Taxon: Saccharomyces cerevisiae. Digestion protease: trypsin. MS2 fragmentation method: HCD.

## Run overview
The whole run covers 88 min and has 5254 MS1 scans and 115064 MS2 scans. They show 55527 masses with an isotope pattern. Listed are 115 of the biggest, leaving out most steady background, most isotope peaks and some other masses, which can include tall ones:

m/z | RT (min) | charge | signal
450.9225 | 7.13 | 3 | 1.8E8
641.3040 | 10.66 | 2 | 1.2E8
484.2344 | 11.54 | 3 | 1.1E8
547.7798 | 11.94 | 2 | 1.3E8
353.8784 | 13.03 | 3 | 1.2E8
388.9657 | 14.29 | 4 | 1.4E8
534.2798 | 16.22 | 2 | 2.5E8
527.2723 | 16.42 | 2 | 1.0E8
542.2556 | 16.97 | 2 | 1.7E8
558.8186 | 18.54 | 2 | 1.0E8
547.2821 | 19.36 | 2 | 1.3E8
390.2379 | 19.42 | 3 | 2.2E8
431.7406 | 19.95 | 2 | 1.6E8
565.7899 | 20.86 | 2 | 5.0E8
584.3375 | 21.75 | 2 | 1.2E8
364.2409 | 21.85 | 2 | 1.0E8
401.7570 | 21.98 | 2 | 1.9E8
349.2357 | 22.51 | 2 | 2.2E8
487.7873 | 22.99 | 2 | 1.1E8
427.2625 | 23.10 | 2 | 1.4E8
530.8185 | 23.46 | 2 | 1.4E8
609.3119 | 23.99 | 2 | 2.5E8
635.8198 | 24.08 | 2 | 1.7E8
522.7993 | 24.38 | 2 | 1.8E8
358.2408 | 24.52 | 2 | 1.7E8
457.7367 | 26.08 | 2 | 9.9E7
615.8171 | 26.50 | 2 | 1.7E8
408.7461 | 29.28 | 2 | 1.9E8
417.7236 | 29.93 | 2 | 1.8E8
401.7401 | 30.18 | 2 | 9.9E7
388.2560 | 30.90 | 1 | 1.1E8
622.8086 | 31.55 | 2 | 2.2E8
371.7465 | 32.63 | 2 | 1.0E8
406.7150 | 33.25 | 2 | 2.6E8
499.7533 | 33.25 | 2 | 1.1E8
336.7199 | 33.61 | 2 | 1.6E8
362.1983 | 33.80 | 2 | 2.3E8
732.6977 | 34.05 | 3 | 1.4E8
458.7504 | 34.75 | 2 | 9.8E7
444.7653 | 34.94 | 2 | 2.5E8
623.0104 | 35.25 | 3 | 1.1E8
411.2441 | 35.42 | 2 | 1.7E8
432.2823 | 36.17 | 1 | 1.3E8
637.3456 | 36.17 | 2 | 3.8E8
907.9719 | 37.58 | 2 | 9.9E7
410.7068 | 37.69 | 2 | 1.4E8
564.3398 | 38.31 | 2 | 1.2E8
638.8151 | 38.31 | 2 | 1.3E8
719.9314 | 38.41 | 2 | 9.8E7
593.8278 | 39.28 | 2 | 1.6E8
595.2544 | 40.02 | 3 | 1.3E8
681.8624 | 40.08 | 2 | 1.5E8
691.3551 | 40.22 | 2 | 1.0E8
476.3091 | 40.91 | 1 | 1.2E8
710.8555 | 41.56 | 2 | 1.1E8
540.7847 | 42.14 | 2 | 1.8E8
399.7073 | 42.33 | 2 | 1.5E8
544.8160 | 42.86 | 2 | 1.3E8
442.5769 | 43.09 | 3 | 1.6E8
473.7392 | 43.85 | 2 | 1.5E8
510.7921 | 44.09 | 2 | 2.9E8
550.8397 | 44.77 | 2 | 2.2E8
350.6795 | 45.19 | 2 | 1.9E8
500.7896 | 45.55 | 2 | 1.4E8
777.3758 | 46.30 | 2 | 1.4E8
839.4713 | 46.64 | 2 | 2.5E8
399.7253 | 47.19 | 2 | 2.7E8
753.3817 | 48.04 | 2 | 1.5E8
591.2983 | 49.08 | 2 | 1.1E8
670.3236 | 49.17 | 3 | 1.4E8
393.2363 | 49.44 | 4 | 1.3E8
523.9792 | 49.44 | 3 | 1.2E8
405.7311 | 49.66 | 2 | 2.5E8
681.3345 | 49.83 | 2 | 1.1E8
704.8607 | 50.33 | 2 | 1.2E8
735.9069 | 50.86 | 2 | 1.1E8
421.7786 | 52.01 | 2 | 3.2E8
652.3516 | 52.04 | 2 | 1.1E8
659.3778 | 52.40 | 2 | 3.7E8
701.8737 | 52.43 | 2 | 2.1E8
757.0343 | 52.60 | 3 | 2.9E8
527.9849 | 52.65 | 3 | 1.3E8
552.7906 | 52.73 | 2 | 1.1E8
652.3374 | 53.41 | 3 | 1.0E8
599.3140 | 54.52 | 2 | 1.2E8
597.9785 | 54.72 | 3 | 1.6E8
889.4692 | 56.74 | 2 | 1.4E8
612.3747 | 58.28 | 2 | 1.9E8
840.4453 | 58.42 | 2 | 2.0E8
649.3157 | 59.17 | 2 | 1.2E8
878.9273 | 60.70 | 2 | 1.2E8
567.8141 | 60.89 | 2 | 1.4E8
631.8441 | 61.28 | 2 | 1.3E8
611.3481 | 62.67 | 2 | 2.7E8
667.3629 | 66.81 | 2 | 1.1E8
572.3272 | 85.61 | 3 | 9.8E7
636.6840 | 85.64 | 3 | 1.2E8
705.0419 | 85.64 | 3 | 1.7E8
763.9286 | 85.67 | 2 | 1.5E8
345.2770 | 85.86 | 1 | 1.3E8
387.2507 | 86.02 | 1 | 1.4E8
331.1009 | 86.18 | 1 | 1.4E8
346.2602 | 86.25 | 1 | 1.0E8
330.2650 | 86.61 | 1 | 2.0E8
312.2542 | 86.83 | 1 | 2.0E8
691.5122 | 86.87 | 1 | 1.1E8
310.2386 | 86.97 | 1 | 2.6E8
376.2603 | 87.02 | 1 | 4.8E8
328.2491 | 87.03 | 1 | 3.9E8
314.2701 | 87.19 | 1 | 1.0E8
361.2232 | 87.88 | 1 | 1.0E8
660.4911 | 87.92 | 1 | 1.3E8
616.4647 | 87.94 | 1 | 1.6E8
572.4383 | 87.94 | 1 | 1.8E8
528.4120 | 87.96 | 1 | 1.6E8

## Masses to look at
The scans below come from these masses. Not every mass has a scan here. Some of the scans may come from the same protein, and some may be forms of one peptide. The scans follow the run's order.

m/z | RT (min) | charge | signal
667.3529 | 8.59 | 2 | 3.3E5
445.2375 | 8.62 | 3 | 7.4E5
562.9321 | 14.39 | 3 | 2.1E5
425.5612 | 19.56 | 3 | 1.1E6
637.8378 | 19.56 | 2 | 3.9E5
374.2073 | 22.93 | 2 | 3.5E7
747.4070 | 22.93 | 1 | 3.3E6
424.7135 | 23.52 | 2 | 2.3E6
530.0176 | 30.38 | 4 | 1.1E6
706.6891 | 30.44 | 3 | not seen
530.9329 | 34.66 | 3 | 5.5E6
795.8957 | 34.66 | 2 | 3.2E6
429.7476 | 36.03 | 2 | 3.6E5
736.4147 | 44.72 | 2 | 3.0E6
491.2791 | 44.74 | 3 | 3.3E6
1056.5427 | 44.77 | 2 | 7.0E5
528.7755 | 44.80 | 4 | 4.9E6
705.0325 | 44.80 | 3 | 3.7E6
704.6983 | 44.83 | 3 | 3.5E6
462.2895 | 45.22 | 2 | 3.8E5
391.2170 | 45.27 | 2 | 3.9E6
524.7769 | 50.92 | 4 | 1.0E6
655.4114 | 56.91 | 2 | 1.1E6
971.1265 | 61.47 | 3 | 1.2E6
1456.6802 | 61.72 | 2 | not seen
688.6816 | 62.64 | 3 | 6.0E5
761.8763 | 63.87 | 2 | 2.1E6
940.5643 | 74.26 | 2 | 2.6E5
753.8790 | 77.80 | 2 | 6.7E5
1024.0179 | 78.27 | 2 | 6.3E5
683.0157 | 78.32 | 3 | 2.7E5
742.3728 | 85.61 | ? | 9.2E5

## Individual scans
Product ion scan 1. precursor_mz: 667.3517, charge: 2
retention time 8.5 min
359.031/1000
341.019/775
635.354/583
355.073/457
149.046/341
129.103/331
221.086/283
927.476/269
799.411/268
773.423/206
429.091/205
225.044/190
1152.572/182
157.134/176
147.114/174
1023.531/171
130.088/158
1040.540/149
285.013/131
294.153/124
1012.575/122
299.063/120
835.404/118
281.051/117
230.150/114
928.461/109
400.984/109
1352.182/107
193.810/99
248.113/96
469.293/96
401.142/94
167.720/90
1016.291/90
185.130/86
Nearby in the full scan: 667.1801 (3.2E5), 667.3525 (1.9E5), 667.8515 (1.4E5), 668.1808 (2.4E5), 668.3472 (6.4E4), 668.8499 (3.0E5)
Proposed peptide: RGGVVSQDQLM(ox)K, probability 90%
Matched peaks: {"y1-H2O": 129.103, "y1-NH3": 130.088, "y1": 147.114, "y2-CH4SO": 230.150, "y2": 294.153, "b5": 469.293, "precursor-CH4SO++": 635.354, "b8": 799.411, "b9": 927.476, "b10-NH3": 1023.531, "b10": 1040.540}

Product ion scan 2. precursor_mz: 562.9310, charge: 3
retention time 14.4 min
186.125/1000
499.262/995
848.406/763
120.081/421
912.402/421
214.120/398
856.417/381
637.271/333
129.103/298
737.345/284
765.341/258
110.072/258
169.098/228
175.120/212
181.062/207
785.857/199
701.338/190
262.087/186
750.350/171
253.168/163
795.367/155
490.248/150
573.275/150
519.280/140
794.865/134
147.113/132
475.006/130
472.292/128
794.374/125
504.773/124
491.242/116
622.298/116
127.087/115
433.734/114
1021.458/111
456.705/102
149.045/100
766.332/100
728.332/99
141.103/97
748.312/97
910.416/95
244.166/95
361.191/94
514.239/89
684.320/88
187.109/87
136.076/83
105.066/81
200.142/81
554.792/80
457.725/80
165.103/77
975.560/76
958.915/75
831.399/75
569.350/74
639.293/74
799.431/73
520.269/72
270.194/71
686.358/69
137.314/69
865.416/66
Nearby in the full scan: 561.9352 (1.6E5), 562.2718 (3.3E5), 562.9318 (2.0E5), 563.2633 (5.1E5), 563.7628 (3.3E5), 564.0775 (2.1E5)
Proposed peptide: VNTEFDDREDKYR, probability 90%
Matched peaks: {"imm. F": 120.081, "imm. Y": 136.076, "y1": 175.120, "a2": 186.125, "b2": 214.120, "y6++": 433.734, "y7++": 491.242, "b5-H2O": 573.275, "y9++": 622.298, "y11-H2O++": 728.332, "y11++": 737.345, "b12-NH3++": 748.312, "y12-NH3++": 785.857, "y12++": 794.374}

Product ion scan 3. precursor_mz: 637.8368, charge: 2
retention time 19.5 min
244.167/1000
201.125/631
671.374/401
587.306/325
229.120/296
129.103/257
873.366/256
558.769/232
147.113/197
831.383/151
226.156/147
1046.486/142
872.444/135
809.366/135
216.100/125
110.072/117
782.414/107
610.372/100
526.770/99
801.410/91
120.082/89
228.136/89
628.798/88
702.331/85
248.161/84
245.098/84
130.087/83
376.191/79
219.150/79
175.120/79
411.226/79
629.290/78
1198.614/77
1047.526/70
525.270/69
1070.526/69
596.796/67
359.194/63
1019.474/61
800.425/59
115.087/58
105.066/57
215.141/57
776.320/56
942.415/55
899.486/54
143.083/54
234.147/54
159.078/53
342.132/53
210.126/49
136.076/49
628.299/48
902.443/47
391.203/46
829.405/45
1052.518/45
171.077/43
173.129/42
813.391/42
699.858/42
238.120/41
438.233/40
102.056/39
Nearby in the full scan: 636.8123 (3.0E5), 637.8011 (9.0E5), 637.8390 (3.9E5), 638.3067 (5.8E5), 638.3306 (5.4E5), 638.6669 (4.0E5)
Proposed peptide: VEFVEPPKDSK, probability 99%
Matched peaks: {"imm. E": 102.056, "imm. F": 120.082, "y1-H2O": 129.103, "y1-NH3": 130.087, "y1": 147.113, "a2": 201.125, "b2": 229.120, "y2": 234.147, "b3": 376.191, "int(PPKDS)": 525.270, "y6": 671.374, "y7-H2O": 782.414, "y7": 800.425, "y8": 899.486}

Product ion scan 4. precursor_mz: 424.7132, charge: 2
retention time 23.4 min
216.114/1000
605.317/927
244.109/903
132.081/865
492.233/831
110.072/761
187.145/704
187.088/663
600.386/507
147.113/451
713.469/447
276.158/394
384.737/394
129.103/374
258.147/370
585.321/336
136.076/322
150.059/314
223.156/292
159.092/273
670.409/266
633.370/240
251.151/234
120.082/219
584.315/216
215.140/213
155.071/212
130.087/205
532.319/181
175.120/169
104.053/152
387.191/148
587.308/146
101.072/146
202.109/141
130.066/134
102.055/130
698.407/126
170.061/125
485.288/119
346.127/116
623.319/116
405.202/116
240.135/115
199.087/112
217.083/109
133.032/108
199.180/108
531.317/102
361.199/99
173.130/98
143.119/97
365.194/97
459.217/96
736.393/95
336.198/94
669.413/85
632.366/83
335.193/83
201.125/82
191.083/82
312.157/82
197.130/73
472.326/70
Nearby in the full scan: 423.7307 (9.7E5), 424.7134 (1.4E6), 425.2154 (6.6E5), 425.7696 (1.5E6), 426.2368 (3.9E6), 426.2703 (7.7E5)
Proposed peptide: GWISEEK, probability 99%
Matched peaks: {"imm. E": 102.055, "y1-H2O": 129.103, "y1-NH3": 130.087, "y1": 147.113, "imm. W": 159.092, "a2": 216.114, "b2": 244.109, "y2-H2O": 258.147, "y2": 276.158, "int(SEE)": 346.127, "y3-H2O": 387.191, "y3": 405.202, "y4": 492.233, "y5-H2O": 587.308, "y5": 605.317}

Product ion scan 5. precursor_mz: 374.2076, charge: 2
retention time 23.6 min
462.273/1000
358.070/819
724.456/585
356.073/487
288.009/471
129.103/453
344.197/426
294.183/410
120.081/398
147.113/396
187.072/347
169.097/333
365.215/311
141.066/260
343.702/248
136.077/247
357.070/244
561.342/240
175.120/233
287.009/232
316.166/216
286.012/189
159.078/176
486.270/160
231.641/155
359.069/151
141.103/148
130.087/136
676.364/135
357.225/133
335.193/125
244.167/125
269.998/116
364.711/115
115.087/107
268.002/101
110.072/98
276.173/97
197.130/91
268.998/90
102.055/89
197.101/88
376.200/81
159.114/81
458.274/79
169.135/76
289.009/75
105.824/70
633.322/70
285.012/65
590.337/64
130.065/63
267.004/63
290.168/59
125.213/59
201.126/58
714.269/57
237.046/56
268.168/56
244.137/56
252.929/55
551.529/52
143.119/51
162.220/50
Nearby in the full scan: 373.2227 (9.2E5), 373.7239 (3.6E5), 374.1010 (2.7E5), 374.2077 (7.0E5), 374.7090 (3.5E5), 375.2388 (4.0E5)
Proposed peptide: ADVPAFK, probability 99%
Matched peaks: {"imm. F": 120.081, "y1-H2O": 129.103, "y1-NH3": 130.087, "y1": 147.113, "a2": 159.078, "b2": 187.072, "y4++": 231.641, "int(VPA)": 268.168, "y2-H2O": 276.173, "y2": 294.183, "int(PAF)": 316.166, "y4": 462.273, "y5": 561.342, "y6": 676.364}

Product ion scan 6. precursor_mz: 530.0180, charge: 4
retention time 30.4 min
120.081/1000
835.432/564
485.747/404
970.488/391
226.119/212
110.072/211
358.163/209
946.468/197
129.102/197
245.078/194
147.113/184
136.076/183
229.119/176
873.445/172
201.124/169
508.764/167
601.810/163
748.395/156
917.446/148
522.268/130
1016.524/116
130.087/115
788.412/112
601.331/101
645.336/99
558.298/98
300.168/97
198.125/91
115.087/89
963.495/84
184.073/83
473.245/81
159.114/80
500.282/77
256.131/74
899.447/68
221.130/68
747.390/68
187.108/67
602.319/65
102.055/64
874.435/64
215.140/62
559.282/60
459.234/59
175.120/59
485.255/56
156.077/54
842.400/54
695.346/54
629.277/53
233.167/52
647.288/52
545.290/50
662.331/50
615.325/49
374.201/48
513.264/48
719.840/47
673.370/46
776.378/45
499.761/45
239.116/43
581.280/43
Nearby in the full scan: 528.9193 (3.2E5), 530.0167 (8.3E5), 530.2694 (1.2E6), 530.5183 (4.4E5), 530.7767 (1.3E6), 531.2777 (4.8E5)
Proposed peptide: NNTHLTFSSVVEDKNFHK, probability 99%
Matched peaks: {"imm. E": 102.055, "imm. H": 110.072, "imm. F": 120.081, "y1-H2O": 129.102, "y1-NH3": 130.087, "y1": 147.113, "y7++": 459.234, "y8-H2O++": 499.761, "y8++": 508.764, "y13+++": 513.264, "y4": 545.290, "y9++": 558.298, "y10++": 601.810, "y11++": 645.336, "y5": 673.370, "y6": 788.412, "y7-H2O": 899.447, "y7": 917.446, "y8": 1016.524}

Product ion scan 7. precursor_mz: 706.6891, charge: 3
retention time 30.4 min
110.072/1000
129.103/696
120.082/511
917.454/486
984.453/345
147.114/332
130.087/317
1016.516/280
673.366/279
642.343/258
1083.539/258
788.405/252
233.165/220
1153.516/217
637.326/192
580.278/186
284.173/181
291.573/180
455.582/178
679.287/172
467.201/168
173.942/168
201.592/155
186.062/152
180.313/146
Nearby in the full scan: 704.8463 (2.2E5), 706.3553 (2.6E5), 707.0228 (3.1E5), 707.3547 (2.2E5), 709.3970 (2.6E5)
Proposed peptide: NNTHLTFSSVVEDKNFHK picked at isotope +1, probability 90%
Matched peaks: {"imm. H": 110.072, "imm. F": 120.082, "y1-H2O": 129.103, "y1-NH3": 130.087, "y1": 147.114, "y2": 284.173, "b4": 467.201, "b5": 580.278, "y5": 673.366, "y6": 788.405, "y7": 917.454, "b9-H2O": 984.453, "y8": 1016.516, "b10-H2O": 1083.539}

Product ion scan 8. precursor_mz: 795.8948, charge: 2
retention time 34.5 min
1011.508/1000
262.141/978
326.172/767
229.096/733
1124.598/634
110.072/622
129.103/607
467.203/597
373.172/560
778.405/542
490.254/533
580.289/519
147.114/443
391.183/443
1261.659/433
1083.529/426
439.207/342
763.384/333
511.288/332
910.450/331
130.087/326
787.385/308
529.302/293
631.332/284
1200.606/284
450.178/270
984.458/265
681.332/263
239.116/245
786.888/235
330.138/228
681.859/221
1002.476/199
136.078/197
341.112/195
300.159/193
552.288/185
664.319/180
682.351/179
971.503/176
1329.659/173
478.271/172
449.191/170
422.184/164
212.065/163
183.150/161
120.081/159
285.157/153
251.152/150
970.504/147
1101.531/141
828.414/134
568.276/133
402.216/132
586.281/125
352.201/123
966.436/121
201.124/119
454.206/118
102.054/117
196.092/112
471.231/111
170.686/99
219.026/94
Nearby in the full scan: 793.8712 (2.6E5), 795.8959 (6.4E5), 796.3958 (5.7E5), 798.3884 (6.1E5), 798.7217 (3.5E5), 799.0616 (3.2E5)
Compared with scan 6, the neutral mass is about 526.27 Da lighter. Shared peaks include scan 6's y1. Moved by the same mass: that scan's y6 to 262.141 (y2 here), y7 to 391.183 (y3 here), y8 to 490.254 (y4 here).
Proposed peptide: NNTHLTFSSVVEDK, probability 99%
Matched peaks: {"imm. E": 102.054, "imm. H": 110.072, "imm. F": 120.081, "y1-H2O": 129.103, "y1-NH3": 130.087, "y1": 147.114, "b2-NH3": 212.065, "b2": 229.096, "int(TH)": 239.116, "int(HL)": 251.152, "y2": 262.141, "b3": 330.138, "int(THL)": 352.201, "y3-H2O": 373.172, "y3": 391.183, "a4": 439.207, "b4-H2O": 449.191, "b4-NH3": 450.178, "b4": 467.203, "y4": 490.254, "b5": 580.289, "y11++": 631.332, "b6-NH3": 664.319, "b6": 681.332, "y12++": 681.859, "y7": 763.384, "precursor-H2O++": 786.888, "precursor-NH3++": 787.385, "b7": 828.414, "y8": 910.450, "b9-H2O": 984.458, "b9": 1002.476, "y9": 1011.508, "b10-H2O": 1083.529, "b10": 1101.531, "y10": 1124.598, "b11": 1200.606, "y11": 1261.659, "b12": 1329.659}

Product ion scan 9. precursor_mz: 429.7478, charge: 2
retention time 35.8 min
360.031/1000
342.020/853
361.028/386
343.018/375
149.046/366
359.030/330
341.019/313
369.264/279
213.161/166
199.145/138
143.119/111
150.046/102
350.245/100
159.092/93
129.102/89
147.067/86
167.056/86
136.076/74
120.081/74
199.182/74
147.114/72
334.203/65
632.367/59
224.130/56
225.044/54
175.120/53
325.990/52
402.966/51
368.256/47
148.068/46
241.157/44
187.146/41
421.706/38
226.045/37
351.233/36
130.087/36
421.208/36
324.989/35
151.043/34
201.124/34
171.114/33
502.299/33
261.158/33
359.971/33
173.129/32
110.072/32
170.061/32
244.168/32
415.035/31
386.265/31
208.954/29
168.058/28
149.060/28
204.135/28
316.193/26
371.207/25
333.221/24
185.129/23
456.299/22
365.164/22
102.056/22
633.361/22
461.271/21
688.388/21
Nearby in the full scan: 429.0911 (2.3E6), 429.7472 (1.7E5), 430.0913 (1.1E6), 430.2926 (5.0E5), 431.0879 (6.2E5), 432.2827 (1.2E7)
Proposed peptide: GLWIQNK, probability 90%
Matched peaks: {"y1-H2O": 129.102, "y1-NH3": 130.087, "a2": 143.119, "y1": 147.114, "imm. W": 159.092, "b2": 171.114, "y2": 261.158, "y3-H2O": 371.207, "y4": 502.299, "y5": 688.388}

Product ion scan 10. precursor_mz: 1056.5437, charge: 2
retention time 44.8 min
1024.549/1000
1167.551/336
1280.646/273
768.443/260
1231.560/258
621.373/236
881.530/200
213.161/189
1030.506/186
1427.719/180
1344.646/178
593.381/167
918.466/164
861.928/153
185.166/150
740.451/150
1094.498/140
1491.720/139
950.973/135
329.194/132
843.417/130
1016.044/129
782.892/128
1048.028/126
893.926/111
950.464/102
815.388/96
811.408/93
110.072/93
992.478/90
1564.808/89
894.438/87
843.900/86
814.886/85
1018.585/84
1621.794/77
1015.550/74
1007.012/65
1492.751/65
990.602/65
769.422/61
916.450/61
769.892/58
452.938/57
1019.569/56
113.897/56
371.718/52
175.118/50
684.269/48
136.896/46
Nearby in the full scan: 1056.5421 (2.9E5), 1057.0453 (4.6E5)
Proposed peptide: VILTGHFLHNEEM(ox)FVGPR, probability 99%
Matched peaks: {"imm. H": 110.072, "y1": 175.118, "a2": 185.166, "b2": 213.161, "y3": 329.194, "a6": 593.381, "b6": 621.373, "a7": 740.451, "b7": 768.443, "y13-CH4SO++": 782.892, "y13++": 814.886, "y13++ M+1": 815.388, "y15-CH4SO++": 861.928, "b8": 881.530, "y15++": 893.926, "y8-CH4SO": 916.450, "y16-CH4SO++": 918.466, "y16++": 950.464, "y16++ M+1": 950.973, "y17++": 1007.012, "b9": 1018.585, "precursor-CH4SO++": 1024.549, "y9-CH4SO": 1030.506, "precursor-NH3++": 1048.028, "y9": 1094.498, "y10-CH4SO": 1167.551, "y10": 1231.560, "y11-CH4SO": 1280.646, "y11": 1344.646, "y12-CH4SO": 1427.719, "y12": 1491.720, "y14-CH4SO": 1621.794}

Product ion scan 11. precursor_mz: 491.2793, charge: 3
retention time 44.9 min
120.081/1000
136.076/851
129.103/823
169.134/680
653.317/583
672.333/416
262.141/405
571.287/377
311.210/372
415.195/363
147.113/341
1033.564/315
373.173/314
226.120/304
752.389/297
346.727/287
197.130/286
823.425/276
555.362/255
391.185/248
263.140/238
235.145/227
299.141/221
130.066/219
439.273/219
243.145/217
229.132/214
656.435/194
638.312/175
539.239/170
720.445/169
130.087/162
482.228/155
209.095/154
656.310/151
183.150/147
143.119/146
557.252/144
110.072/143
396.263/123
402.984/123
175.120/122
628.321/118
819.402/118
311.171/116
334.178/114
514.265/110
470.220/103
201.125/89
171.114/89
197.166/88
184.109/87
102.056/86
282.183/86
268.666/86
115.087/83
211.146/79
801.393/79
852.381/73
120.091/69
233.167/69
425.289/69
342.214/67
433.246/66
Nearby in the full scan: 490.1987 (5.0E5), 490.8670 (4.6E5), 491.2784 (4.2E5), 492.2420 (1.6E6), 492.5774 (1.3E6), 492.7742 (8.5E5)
Proposed peptide: PVNKPIAVYVEDK, probability 99%
Matched peaks: {"imm. E": 102.056, "y1-H2O": 129.103, "y1-NH3": 130.087, "imm. Y": 136.076, "y1": 147.113, "a2": 169.134, "b2": 197.130, "y2": 262.141, "b5++": 268.666, "int(PIA)": 282.183, "b3": 311.171, "int(AVY)": 334.178, "int(VNK)": 342.214, "y3-H2O": 373.173, "y3": 391.185, "int(AVYV)": 433.246, "b4": 439.273, "y5": 653.317, "b7": 720.445, "y6": 752.389, "y7": 823.425, "y9": 1033.564}

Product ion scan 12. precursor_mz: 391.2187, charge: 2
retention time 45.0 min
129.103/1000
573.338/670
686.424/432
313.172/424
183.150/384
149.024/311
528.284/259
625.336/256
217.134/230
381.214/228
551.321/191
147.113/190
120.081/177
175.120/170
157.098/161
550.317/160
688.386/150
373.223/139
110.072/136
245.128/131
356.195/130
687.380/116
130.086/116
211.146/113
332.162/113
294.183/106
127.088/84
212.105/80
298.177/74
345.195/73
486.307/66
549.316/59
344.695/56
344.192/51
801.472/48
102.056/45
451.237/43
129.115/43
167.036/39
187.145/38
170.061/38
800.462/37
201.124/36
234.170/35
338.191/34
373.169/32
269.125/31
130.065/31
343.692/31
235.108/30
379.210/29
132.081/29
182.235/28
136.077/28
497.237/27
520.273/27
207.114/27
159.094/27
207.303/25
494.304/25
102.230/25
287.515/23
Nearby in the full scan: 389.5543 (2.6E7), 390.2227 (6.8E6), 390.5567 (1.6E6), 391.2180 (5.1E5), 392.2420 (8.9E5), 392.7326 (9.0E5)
Proposed peptide: GVPFSFK, probability 90%
Matched peaks: {"imm. F": 120.081, "a2": 129.103, "y1-NH3": 130.086, "y1": 147.113, "b2": 157.098, "y2": 294.183, "y5++": 313.172, "int(PFS)": 332.162, "y3": 381.214, "y4": 528.284, "y5": 625.336}

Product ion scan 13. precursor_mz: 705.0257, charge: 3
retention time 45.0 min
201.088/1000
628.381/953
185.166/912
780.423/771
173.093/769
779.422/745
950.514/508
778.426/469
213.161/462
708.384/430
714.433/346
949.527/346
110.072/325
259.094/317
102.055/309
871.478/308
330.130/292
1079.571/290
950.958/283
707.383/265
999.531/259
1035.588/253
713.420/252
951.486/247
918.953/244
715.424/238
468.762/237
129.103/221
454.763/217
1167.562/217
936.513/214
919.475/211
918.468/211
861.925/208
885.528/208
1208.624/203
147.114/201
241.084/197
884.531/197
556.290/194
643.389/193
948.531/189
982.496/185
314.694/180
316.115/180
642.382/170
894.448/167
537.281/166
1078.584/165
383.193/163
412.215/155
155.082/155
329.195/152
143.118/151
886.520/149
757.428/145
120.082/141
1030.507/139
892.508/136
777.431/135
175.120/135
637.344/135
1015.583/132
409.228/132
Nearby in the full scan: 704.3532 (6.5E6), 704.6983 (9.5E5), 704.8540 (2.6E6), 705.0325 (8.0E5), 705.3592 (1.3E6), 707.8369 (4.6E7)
Proposed peptide: no peptide assigned

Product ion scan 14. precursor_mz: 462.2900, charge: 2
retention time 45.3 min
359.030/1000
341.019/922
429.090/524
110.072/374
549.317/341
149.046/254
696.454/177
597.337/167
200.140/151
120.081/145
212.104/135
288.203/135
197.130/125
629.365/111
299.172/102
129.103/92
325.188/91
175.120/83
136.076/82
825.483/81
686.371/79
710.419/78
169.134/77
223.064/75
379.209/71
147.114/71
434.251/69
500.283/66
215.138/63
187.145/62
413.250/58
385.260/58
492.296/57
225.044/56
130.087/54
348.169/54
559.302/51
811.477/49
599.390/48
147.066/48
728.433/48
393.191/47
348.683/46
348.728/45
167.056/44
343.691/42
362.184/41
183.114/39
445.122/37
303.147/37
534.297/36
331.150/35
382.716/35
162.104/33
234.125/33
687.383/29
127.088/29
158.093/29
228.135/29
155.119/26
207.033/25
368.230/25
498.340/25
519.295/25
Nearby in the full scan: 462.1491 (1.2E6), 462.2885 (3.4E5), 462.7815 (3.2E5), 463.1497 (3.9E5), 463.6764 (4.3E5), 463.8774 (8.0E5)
Proposed peptide: NLPTIPIR, probability 90%
Matched peaks: {"y1-NH3": 158.093, "y1": 175.120, "a2": 200.140, "b2": 228.135, "y2": 288.203, "b3": 325.188, "y6++": 348.728, "y3-NH3": 368.230, "y3": 385.260, "y4": 498.340, "y5": 599.390, "y6": 696.454}

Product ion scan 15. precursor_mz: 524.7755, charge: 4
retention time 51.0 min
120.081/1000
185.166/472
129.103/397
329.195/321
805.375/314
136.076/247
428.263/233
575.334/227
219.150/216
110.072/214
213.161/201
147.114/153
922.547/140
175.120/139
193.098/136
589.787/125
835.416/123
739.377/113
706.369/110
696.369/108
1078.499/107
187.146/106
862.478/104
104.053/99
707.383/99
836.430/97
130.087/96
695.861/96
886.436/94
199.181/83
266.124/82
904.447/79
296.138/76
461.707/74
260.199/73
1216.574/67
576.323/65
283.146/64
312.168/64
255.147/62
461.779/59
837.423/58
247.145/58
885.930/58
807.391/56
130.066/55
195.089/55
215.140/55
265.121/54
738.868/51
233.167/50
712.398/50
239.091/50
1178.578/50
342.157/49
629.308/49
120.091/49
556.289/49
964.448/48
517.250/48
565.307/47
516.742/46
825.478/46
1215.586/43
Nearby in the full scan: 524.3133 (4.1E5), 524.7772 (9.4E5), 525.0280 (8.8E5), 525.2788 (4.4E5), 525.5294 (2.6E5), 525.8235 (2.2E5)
Relative to scan 10, the neutral mass is about 16.00 Da lighter. The peaks in common include scan 10's b2, y1 and y3. Moved by the same mass, divided by the ion's charge: scan 10's y9 to 1078.499, y15++ to 885.930.
Proposed peptide: VILTGHFLHNEEMFVGPR, probability 99%
Matched peaks: {"imm. M": 104.053, "imm. H": 110.072, "imm. F": 120.081, "y1": 175.120, "a2": 185.166, "int(LT-CO)": 187.146, "int(GH)": 195.089, "b2": 213.161, "int(LT)": 215.140, "int(FV-CO)": 219.150, "int(FV)": 247.145, "y2-NH3": 255.147, "int(TGH)": 296.138, "y3-NH3": 312.168, "y3": 329.195, "int(GHF)": 342.157, "y4": 428.263, "y5": 575.334, "b12++": 695.861, "y6": 706.369, "y7": 835.416, "y15++": 885.930, "y15++ M+1": 886.436, "b16-NH3++": 904.447, "y8": 964.448, "y9": 1078.499}

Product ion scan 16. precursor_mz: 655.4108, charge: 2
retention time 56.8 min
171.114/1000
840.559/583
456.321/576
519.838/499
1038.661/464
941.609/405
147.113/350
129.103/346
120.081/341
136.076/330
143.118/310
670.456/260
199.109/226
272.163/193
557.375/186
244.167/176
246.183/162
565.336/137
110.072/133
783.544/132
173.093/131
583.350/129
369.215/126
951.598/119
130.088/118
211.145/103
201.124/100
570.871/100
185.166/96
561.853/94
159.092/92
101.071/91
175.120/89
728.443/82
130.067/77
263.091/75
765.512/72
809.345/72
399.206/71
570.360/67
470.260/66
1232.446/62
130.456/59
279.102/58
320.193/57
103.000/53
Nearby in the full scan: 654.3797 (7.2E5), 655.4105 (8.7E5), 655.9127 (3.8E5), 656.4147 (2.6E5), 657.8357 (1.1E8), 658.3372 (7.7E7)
Proposed peptide: VATPTGLLTPIVK, probability 99%
Matched peaks: {"y1-H2O": 129.103, "y1-NH3": 130.088, "a2": 143.118, "y1": 147.113, "b2": 171.114, "int(AT)": 173.093, "int(TP)": 199.109, "int(PI)": 211.145, "a3": 244.167, "y2": 246.183, "b3": 272.163, "b4": 369.215, "y4": 456.321, "b5": 470.260, "y10++": 519.838, "y5": 557.375, "y11-NH3++": 561.853, "y11++": 570.360, "int(PTGLLT)": 583.350, "y6": 670.456, "y7": 783.544, "y8": 840.559, "y9": 941.609, "y10": 1038.661}

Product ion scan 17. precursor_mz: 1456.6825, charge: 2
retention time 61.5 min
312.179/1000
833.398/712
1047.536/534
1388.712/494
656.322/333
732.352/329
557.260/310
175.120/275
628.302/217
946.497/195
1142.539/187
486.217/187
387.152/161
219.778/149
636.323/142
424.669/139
Proposed peptide: VAVEDAAAEN(deam)GFSFDNQVTITGTFDHR, probability 50%; alternatively VAVEDAAAENGFSFDNQVTITGTFDHR picked at isotope +1, probability 40%
Matched peaks (top candidate): {"y1": 175.120, "y2": 312.179, "int(EDAA)": 387.152, "y4-NH3": 557.260, "b7": 656.322, "y6": 732.352, "y7": 833.398, "y8": 946.497, "y9": 1047.536, "y12": 1388.712}

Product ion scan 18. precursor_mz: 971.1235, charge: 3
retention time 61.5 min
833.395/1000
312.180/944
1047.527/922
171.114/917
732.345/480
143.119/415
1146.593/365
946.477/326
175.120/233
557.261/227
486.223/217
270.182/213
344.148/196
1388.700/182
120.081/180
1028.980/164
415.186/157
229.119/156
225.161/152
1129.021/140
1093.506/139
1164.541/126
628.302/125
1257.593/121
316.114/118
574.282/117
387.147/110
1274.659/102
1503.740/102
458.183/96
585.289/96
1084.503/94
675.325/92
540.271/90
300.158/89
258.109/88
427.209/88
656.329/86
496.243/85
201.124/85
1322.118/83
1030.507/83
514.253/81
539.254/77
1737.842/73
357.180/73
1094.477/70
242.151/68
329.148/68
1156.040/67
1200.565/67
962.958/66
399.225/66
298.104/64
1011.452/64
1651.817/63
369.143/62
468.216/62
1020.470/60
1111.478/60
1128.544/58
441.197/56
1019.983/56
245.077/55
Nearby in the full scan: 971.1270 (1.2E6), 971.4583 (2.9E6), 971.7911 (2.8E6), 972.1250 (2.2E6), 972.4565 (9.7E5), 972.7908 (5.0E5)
Proposed peptide: VAVEDAAAENGFSFDNQVTITGTFDHR, probability 99%
Matched peaks: {"imm. F": 120.081, "a2": 143.119, "b2": 171.114, "y1": 175.120, "int(VT)": 201.124, "int(VE)": 229.119, "int(ED)": 245.077, "int(DAA)": 258.109, "b3": 270.182, "int(EDA-H2O)": 298.104, "int(AVE)": 300.158, "y2": 312.180, "int(EDA)": 316.114, "int(DAAA)": 329.148, "int(VED)": 344.148, "b4": 399.225, "int(AVED)": 415.186, "y3": 427.209, "b5-H2O": 496.243, "b5": 514.253, "y4": 574.282, "b6": 585.289, "b7": 656.329, "y5": 675.325, "y6": 732.345, "y7": 833.395, "y8": 946.477, "y17-NH3++": 962.958, "y18-NH3++": 1019.983, "y9-NH3": 1030.507, "y9": 1047.527, "y19-NH3++": 1084.503, "y10": 1146.593, "y11": 1274.659, "y12": 1388.700, "y13": 1503.740, "y15": 1737.842}

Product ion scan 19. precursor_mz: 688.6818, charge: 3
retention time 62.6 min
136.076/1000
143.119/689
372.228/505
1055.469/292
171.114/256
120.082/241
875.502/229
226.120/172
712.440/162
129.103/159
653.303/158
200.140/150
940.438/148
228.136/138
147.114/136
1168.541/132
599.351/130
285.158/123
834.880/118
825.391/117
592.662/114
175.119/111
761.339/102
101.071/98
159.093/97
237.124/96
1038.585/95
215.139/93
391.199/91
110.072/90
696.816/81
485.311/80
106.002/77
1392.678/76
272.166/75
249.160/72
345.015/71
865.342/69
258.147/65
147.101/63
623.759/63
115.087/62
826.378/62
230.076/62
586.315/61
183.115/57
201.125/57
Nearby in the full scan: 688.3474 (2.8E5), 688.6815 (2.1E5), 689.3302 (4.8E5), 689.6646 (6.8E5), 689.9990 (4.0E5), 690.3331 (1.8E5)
Proposed peptide: GLTYNDTM(ox)LYYLNLPQK picked at isotope +1, probability 90%
Matched peaks: {"imm. Q": 101.071, "y1-H2O": 129.103, "imm. Y": 136.076, "a2": 143.119, "y1": 147.114, "b2": 171.114, "int(LN-CO)": 200.140, "int(LT)": 215.139, "int(PQ)": 226.120, "int(LN)": 228.136, "y2-NH3": 258.147, "b3": 272.166, "y3": 372.228, "int(YLN)": 391.199, "y4": 485.311, "y5": 599.351, "y6": 712.440, "y7": 875.502}

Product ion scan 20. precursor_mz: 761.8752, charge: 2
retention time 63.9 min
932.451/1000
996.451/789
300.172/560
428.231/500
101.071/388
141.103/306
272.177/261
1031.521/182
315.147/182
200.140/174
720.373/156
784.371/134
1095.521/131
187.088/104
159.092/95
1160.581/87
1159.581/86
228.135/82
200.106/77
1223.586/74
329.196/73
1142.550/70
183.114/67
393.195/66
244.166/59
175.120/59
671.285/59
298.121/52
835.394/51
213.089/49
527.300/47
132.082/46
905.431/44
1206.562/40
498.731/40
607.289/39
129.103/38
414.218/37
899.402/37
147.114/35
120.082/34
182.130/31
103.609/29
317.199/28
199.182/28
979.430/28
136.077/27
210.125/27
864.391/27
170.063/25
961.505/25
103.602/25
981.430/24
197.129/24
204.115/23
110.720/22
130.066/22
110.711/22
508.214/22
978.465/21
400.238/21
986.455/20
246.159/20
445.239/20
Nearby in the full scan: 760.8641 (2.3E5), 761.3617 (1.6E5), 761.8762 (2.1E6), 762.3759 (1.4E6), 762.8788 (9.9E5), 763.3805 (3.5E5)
Proposed peptide: LWQVPDIYDM(ox)AR, probability 99%
Matched peaks: {"imm. Q": 101.071, "imm. Y": 136.077, "imm. W": 159.092, "y1": 175.120, "int(VP)": 197.129, "int(QV-CO)": 200.140, "int(PD)": 213.089, "int(QV)": 228.135, "y2": 246.159, "a2": 272.177, "b2": 300.172, "int(WQ)": 315.147, "y3-CH4SO": 329.196, "y3": 393.195, "a3": 400.238, "int(WQV)": 414.218, "b3": 428.231, "y8++": 498.731, "b4": 527.300, "y5-CH4SO": 607.289, "y5": 671.285, "y6-CH4SO": 720.373, "y6": 784.371, "y7-CH4SO": 835.394, "y7": 899.402, "y8-CH4SO": 932.451, "y8-NH3": 979.430, "y8": 996.451, "y9-CH4SO": 1031.521, "y9": 1095.521, "y10-CH4SO": 1159.581, "y10-CH4SO M+1": 1160.581, "y10-NH3": 1206.562, "y10": 1223.586}

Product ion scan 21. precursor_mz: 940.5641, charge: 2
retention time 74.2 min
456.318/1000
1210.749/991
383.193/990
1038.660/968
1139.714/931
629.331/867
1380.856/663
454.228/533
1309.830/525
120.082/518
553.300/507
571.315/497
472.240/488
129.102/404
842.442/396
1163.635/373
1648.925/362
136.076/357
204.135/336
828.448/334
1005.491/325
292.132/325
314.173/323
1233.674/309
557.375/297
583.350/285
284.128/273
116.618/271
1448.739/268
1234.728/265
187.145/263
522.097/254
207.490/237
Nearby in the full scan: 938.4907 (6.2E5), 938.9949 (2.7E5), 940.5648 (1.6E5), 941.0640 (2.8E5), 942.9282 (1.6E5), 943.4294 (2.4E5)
Against scan 16, this peptide measures about 570.31 Da heavier. Shared peaks include that scan's y4, y5 and y10.
Proposed peptide: VDVSVAVATPTGLLTPIVK, probability 90%
Matched peaks: {"y1-H2O": 129.102, "b3": 314.173, "b4-H2O": 383.193, "y4": 456.318, "b6-H2O": 553.300, "y5": 557.375, "b6": 571.315, "int(PTGLLT)": 583.350, "y10": 1038.660, "y11": 1139.714, "y12": 1210.749, "y13": 1309.830, "y14": 1380.856}

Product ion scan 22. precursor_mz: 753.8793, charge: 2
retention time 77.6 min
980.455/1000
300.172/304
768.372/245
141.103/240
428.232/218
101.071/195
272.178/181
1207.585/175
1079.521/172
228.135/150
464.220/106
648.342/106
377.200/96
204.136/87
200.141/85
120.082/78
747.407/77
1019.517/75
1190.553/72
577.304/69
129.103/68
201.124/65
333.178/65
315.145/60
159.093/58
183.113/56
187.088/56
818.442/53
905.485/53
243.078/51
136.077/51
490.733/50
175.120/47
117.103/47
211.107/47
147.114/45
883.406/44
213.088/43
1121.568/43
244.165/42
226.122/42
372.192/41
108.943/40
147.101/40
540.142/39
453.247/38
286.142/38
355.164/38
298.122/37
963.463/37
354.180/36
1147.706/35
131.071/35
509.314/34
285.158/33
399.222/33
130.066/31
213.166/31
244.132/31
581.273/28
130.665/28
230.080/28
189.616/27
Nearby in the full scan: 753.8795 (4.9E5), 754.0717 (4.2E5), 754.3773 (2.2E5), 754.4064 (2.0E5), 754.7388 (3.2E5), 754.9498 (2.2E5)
Against scan 20, the neutral mass is about 15.99 Da lighter. The peaks in common include that scan's b2, b3 and y1. Shifted by that mass, divided by the ion's charge: that scan's y3 to 377.200, y6 to 768.372, y7 to 883.406, y8 to 980.455, y8++ to 490.733.
Proposed peptide: LWQVPDIYDMAR, probability 99%
Matched peaks: {"imm. Q": 101.071, "imm. Y": 136.077, "imm. W": 159.093, "y1": 175.120, "int(QV-CO)": 200.141, "int(PD)": 213.088, "int(QV)": 228.135, "a2": 272.178, "b2": 300.172, "int(WQ)": 315.145, "y3": 377.200, "b3": 428.232, "y8++": 490.733, "y6": 768.372, "y7": 883.406, "y8": 980.455, "y9": 1079.521, "y10-NH3": 1190.553, "y10": 1207.585}

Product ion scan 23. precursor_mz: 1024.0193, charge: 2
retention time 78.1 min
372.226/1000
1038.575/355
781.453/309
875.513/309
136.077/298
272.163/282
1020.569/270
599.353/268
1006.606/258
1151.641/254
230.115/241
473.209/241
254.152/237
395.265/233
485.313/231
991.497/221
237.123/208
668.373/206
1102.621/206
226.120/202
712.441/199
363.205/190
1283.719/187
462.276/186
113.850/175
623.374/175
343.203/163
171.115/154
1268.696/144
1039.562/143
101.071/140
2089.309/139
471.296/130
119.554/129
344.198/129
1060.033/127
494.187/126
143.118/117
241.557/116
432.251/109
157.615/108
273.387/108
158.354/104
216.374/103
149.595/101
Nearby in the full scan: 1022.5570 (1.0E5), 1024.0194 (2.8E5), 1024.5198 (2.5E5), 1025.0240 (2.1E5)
Proposed peptide: GLTYNDTMLYYLNLPQK, probability 99%
Matched peaks: {"imm. Q": 101.071, "imm. Y": 136.077, "a2": 143.118, "b2": 171.115, "b3-H2O": 254.152, "b3": 272.163, "y3": 372.226, "y4": 485.313, "y5": 599.353, "y6": 712.441, "y7": 875.513, "y8": 1038.575, "y9": 1151.641}

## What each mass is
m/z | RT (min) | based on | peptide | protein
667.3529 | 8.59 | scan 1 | RGGVVSQDQLM(ox)K | SHY1
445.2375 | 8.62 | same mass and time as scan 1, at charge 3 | RGGVVSQDQLM(ox)K | SHY1
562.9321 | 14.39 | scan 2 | VNTEFDDREDKYR | LCL3
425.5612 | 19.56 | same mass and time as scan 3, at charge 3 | VEFVEPPKDSK | ARC1
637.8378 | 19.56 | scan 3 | VEFVEPPKDSK | ARC1
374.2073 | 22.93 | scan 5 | ADVPAFK | LAT1
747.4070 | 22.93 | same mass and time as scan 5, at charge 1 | ADVPAFK | LAT1
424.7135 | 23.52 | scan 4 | GWISEEK | SHY1
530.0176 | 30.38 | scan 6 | NNTHLTFSSVVEDKNFHK | MRPS18
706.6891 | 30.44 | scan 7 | NNTHLTFSSVVEDKNFHK picked at isotope +1 | MRPS18
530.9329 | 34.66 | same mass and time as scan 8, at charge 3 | NNTHLTFSSVVEDK | MRPS18
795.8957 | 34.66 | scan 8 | NNTHLTFSSVVEDK | MRPS18
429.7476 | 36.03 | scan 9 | GLWIQNK | LCL3
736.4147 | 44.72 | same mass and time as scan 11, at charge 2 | PVNKPIAVYVEDK | LAT1
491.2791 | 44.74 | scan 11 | PVNKPIAVYVEDK | LAT1
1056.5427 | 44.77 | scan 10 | VILTGHFLHNEEM(ox)FVGPR | SHY1
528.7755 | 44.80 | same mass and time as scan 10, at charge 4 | VILTGHFLHNEEM(ox)FVGPR | SHY1
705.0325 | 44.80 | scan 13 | unassigned | -
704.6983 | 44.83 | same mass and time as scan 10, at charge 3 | VILTGHFLHNEEM(ox)FVGPR | SHY1
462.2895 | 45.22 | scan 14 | NLPTIPIR | LCL3
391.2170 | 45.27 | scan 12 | GVPFSFK | MRPS18
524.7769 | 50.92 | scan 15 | VILTGHFLHNEEMFVGPR | SHY1
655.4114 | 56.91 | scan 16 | VATPTGLLTPIVK | LAT1
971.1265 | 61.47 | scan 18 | VAVEDAAAENGFSFDNQVTITGTFDHR | LAT1
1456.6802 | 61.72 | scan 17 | VAVEDAAAEN(deam)GFSFDNQVTITGTFDHR (uncertain) | LAT1
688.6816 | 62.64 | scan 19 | GLTYNDTM(ox)LYYLNLPQK picked at isotope +1 | MRPS18
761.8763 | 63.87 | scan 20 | LWQVPDIYDM(ox)AR | SHY1
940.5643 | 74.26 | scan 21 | VDVSVAVATPTGLLTPIVK | LAT1
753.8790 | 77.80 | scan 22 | LWQVPDIYDMAR | SHY1
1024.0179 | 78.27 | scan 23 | GLTYNDTMLYYLNLPQK | MRPS18
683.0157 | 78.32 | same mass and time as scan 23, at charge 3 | GLTYNDTMLYYLNLPQK | MRPS18
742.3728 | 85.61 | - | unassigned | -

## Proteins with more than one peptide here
- Scans 1, 4, 10, 15, 20 and 22: 4 peptides of Cytochrome oxidase assembly protein SHY1 (SHY1, P53266). These scans cover residues 133-150, 178-184, 229-240 and 368-379 of its 389 residues.
- Scans 2, 9 and 14: 3 peptides of Probable endonuclease LCL3 (LCL3, P53153). These scans cover residues 144-151, 233-245 and 257-263 of its 274 residues.
- Scans 5, 11, 16, 17, 18 and 21: 5 peptides of Dihydrolipoyllysine-residue acetyltransferase component of pyruvate dehydrogenase complex, mitochondrial (LAT1, P12695). These scans cover residues 101-120, 342-360 and 430-456 of its 482 residues.
- Scans 6, 7, 8, 12, 19 and 23: 4 peptides of Small ribosomal subunit protein uS11m (MRPS18, P42847). These scans cover residues 30-36, 85-102 and 105-121 of its 217 residues.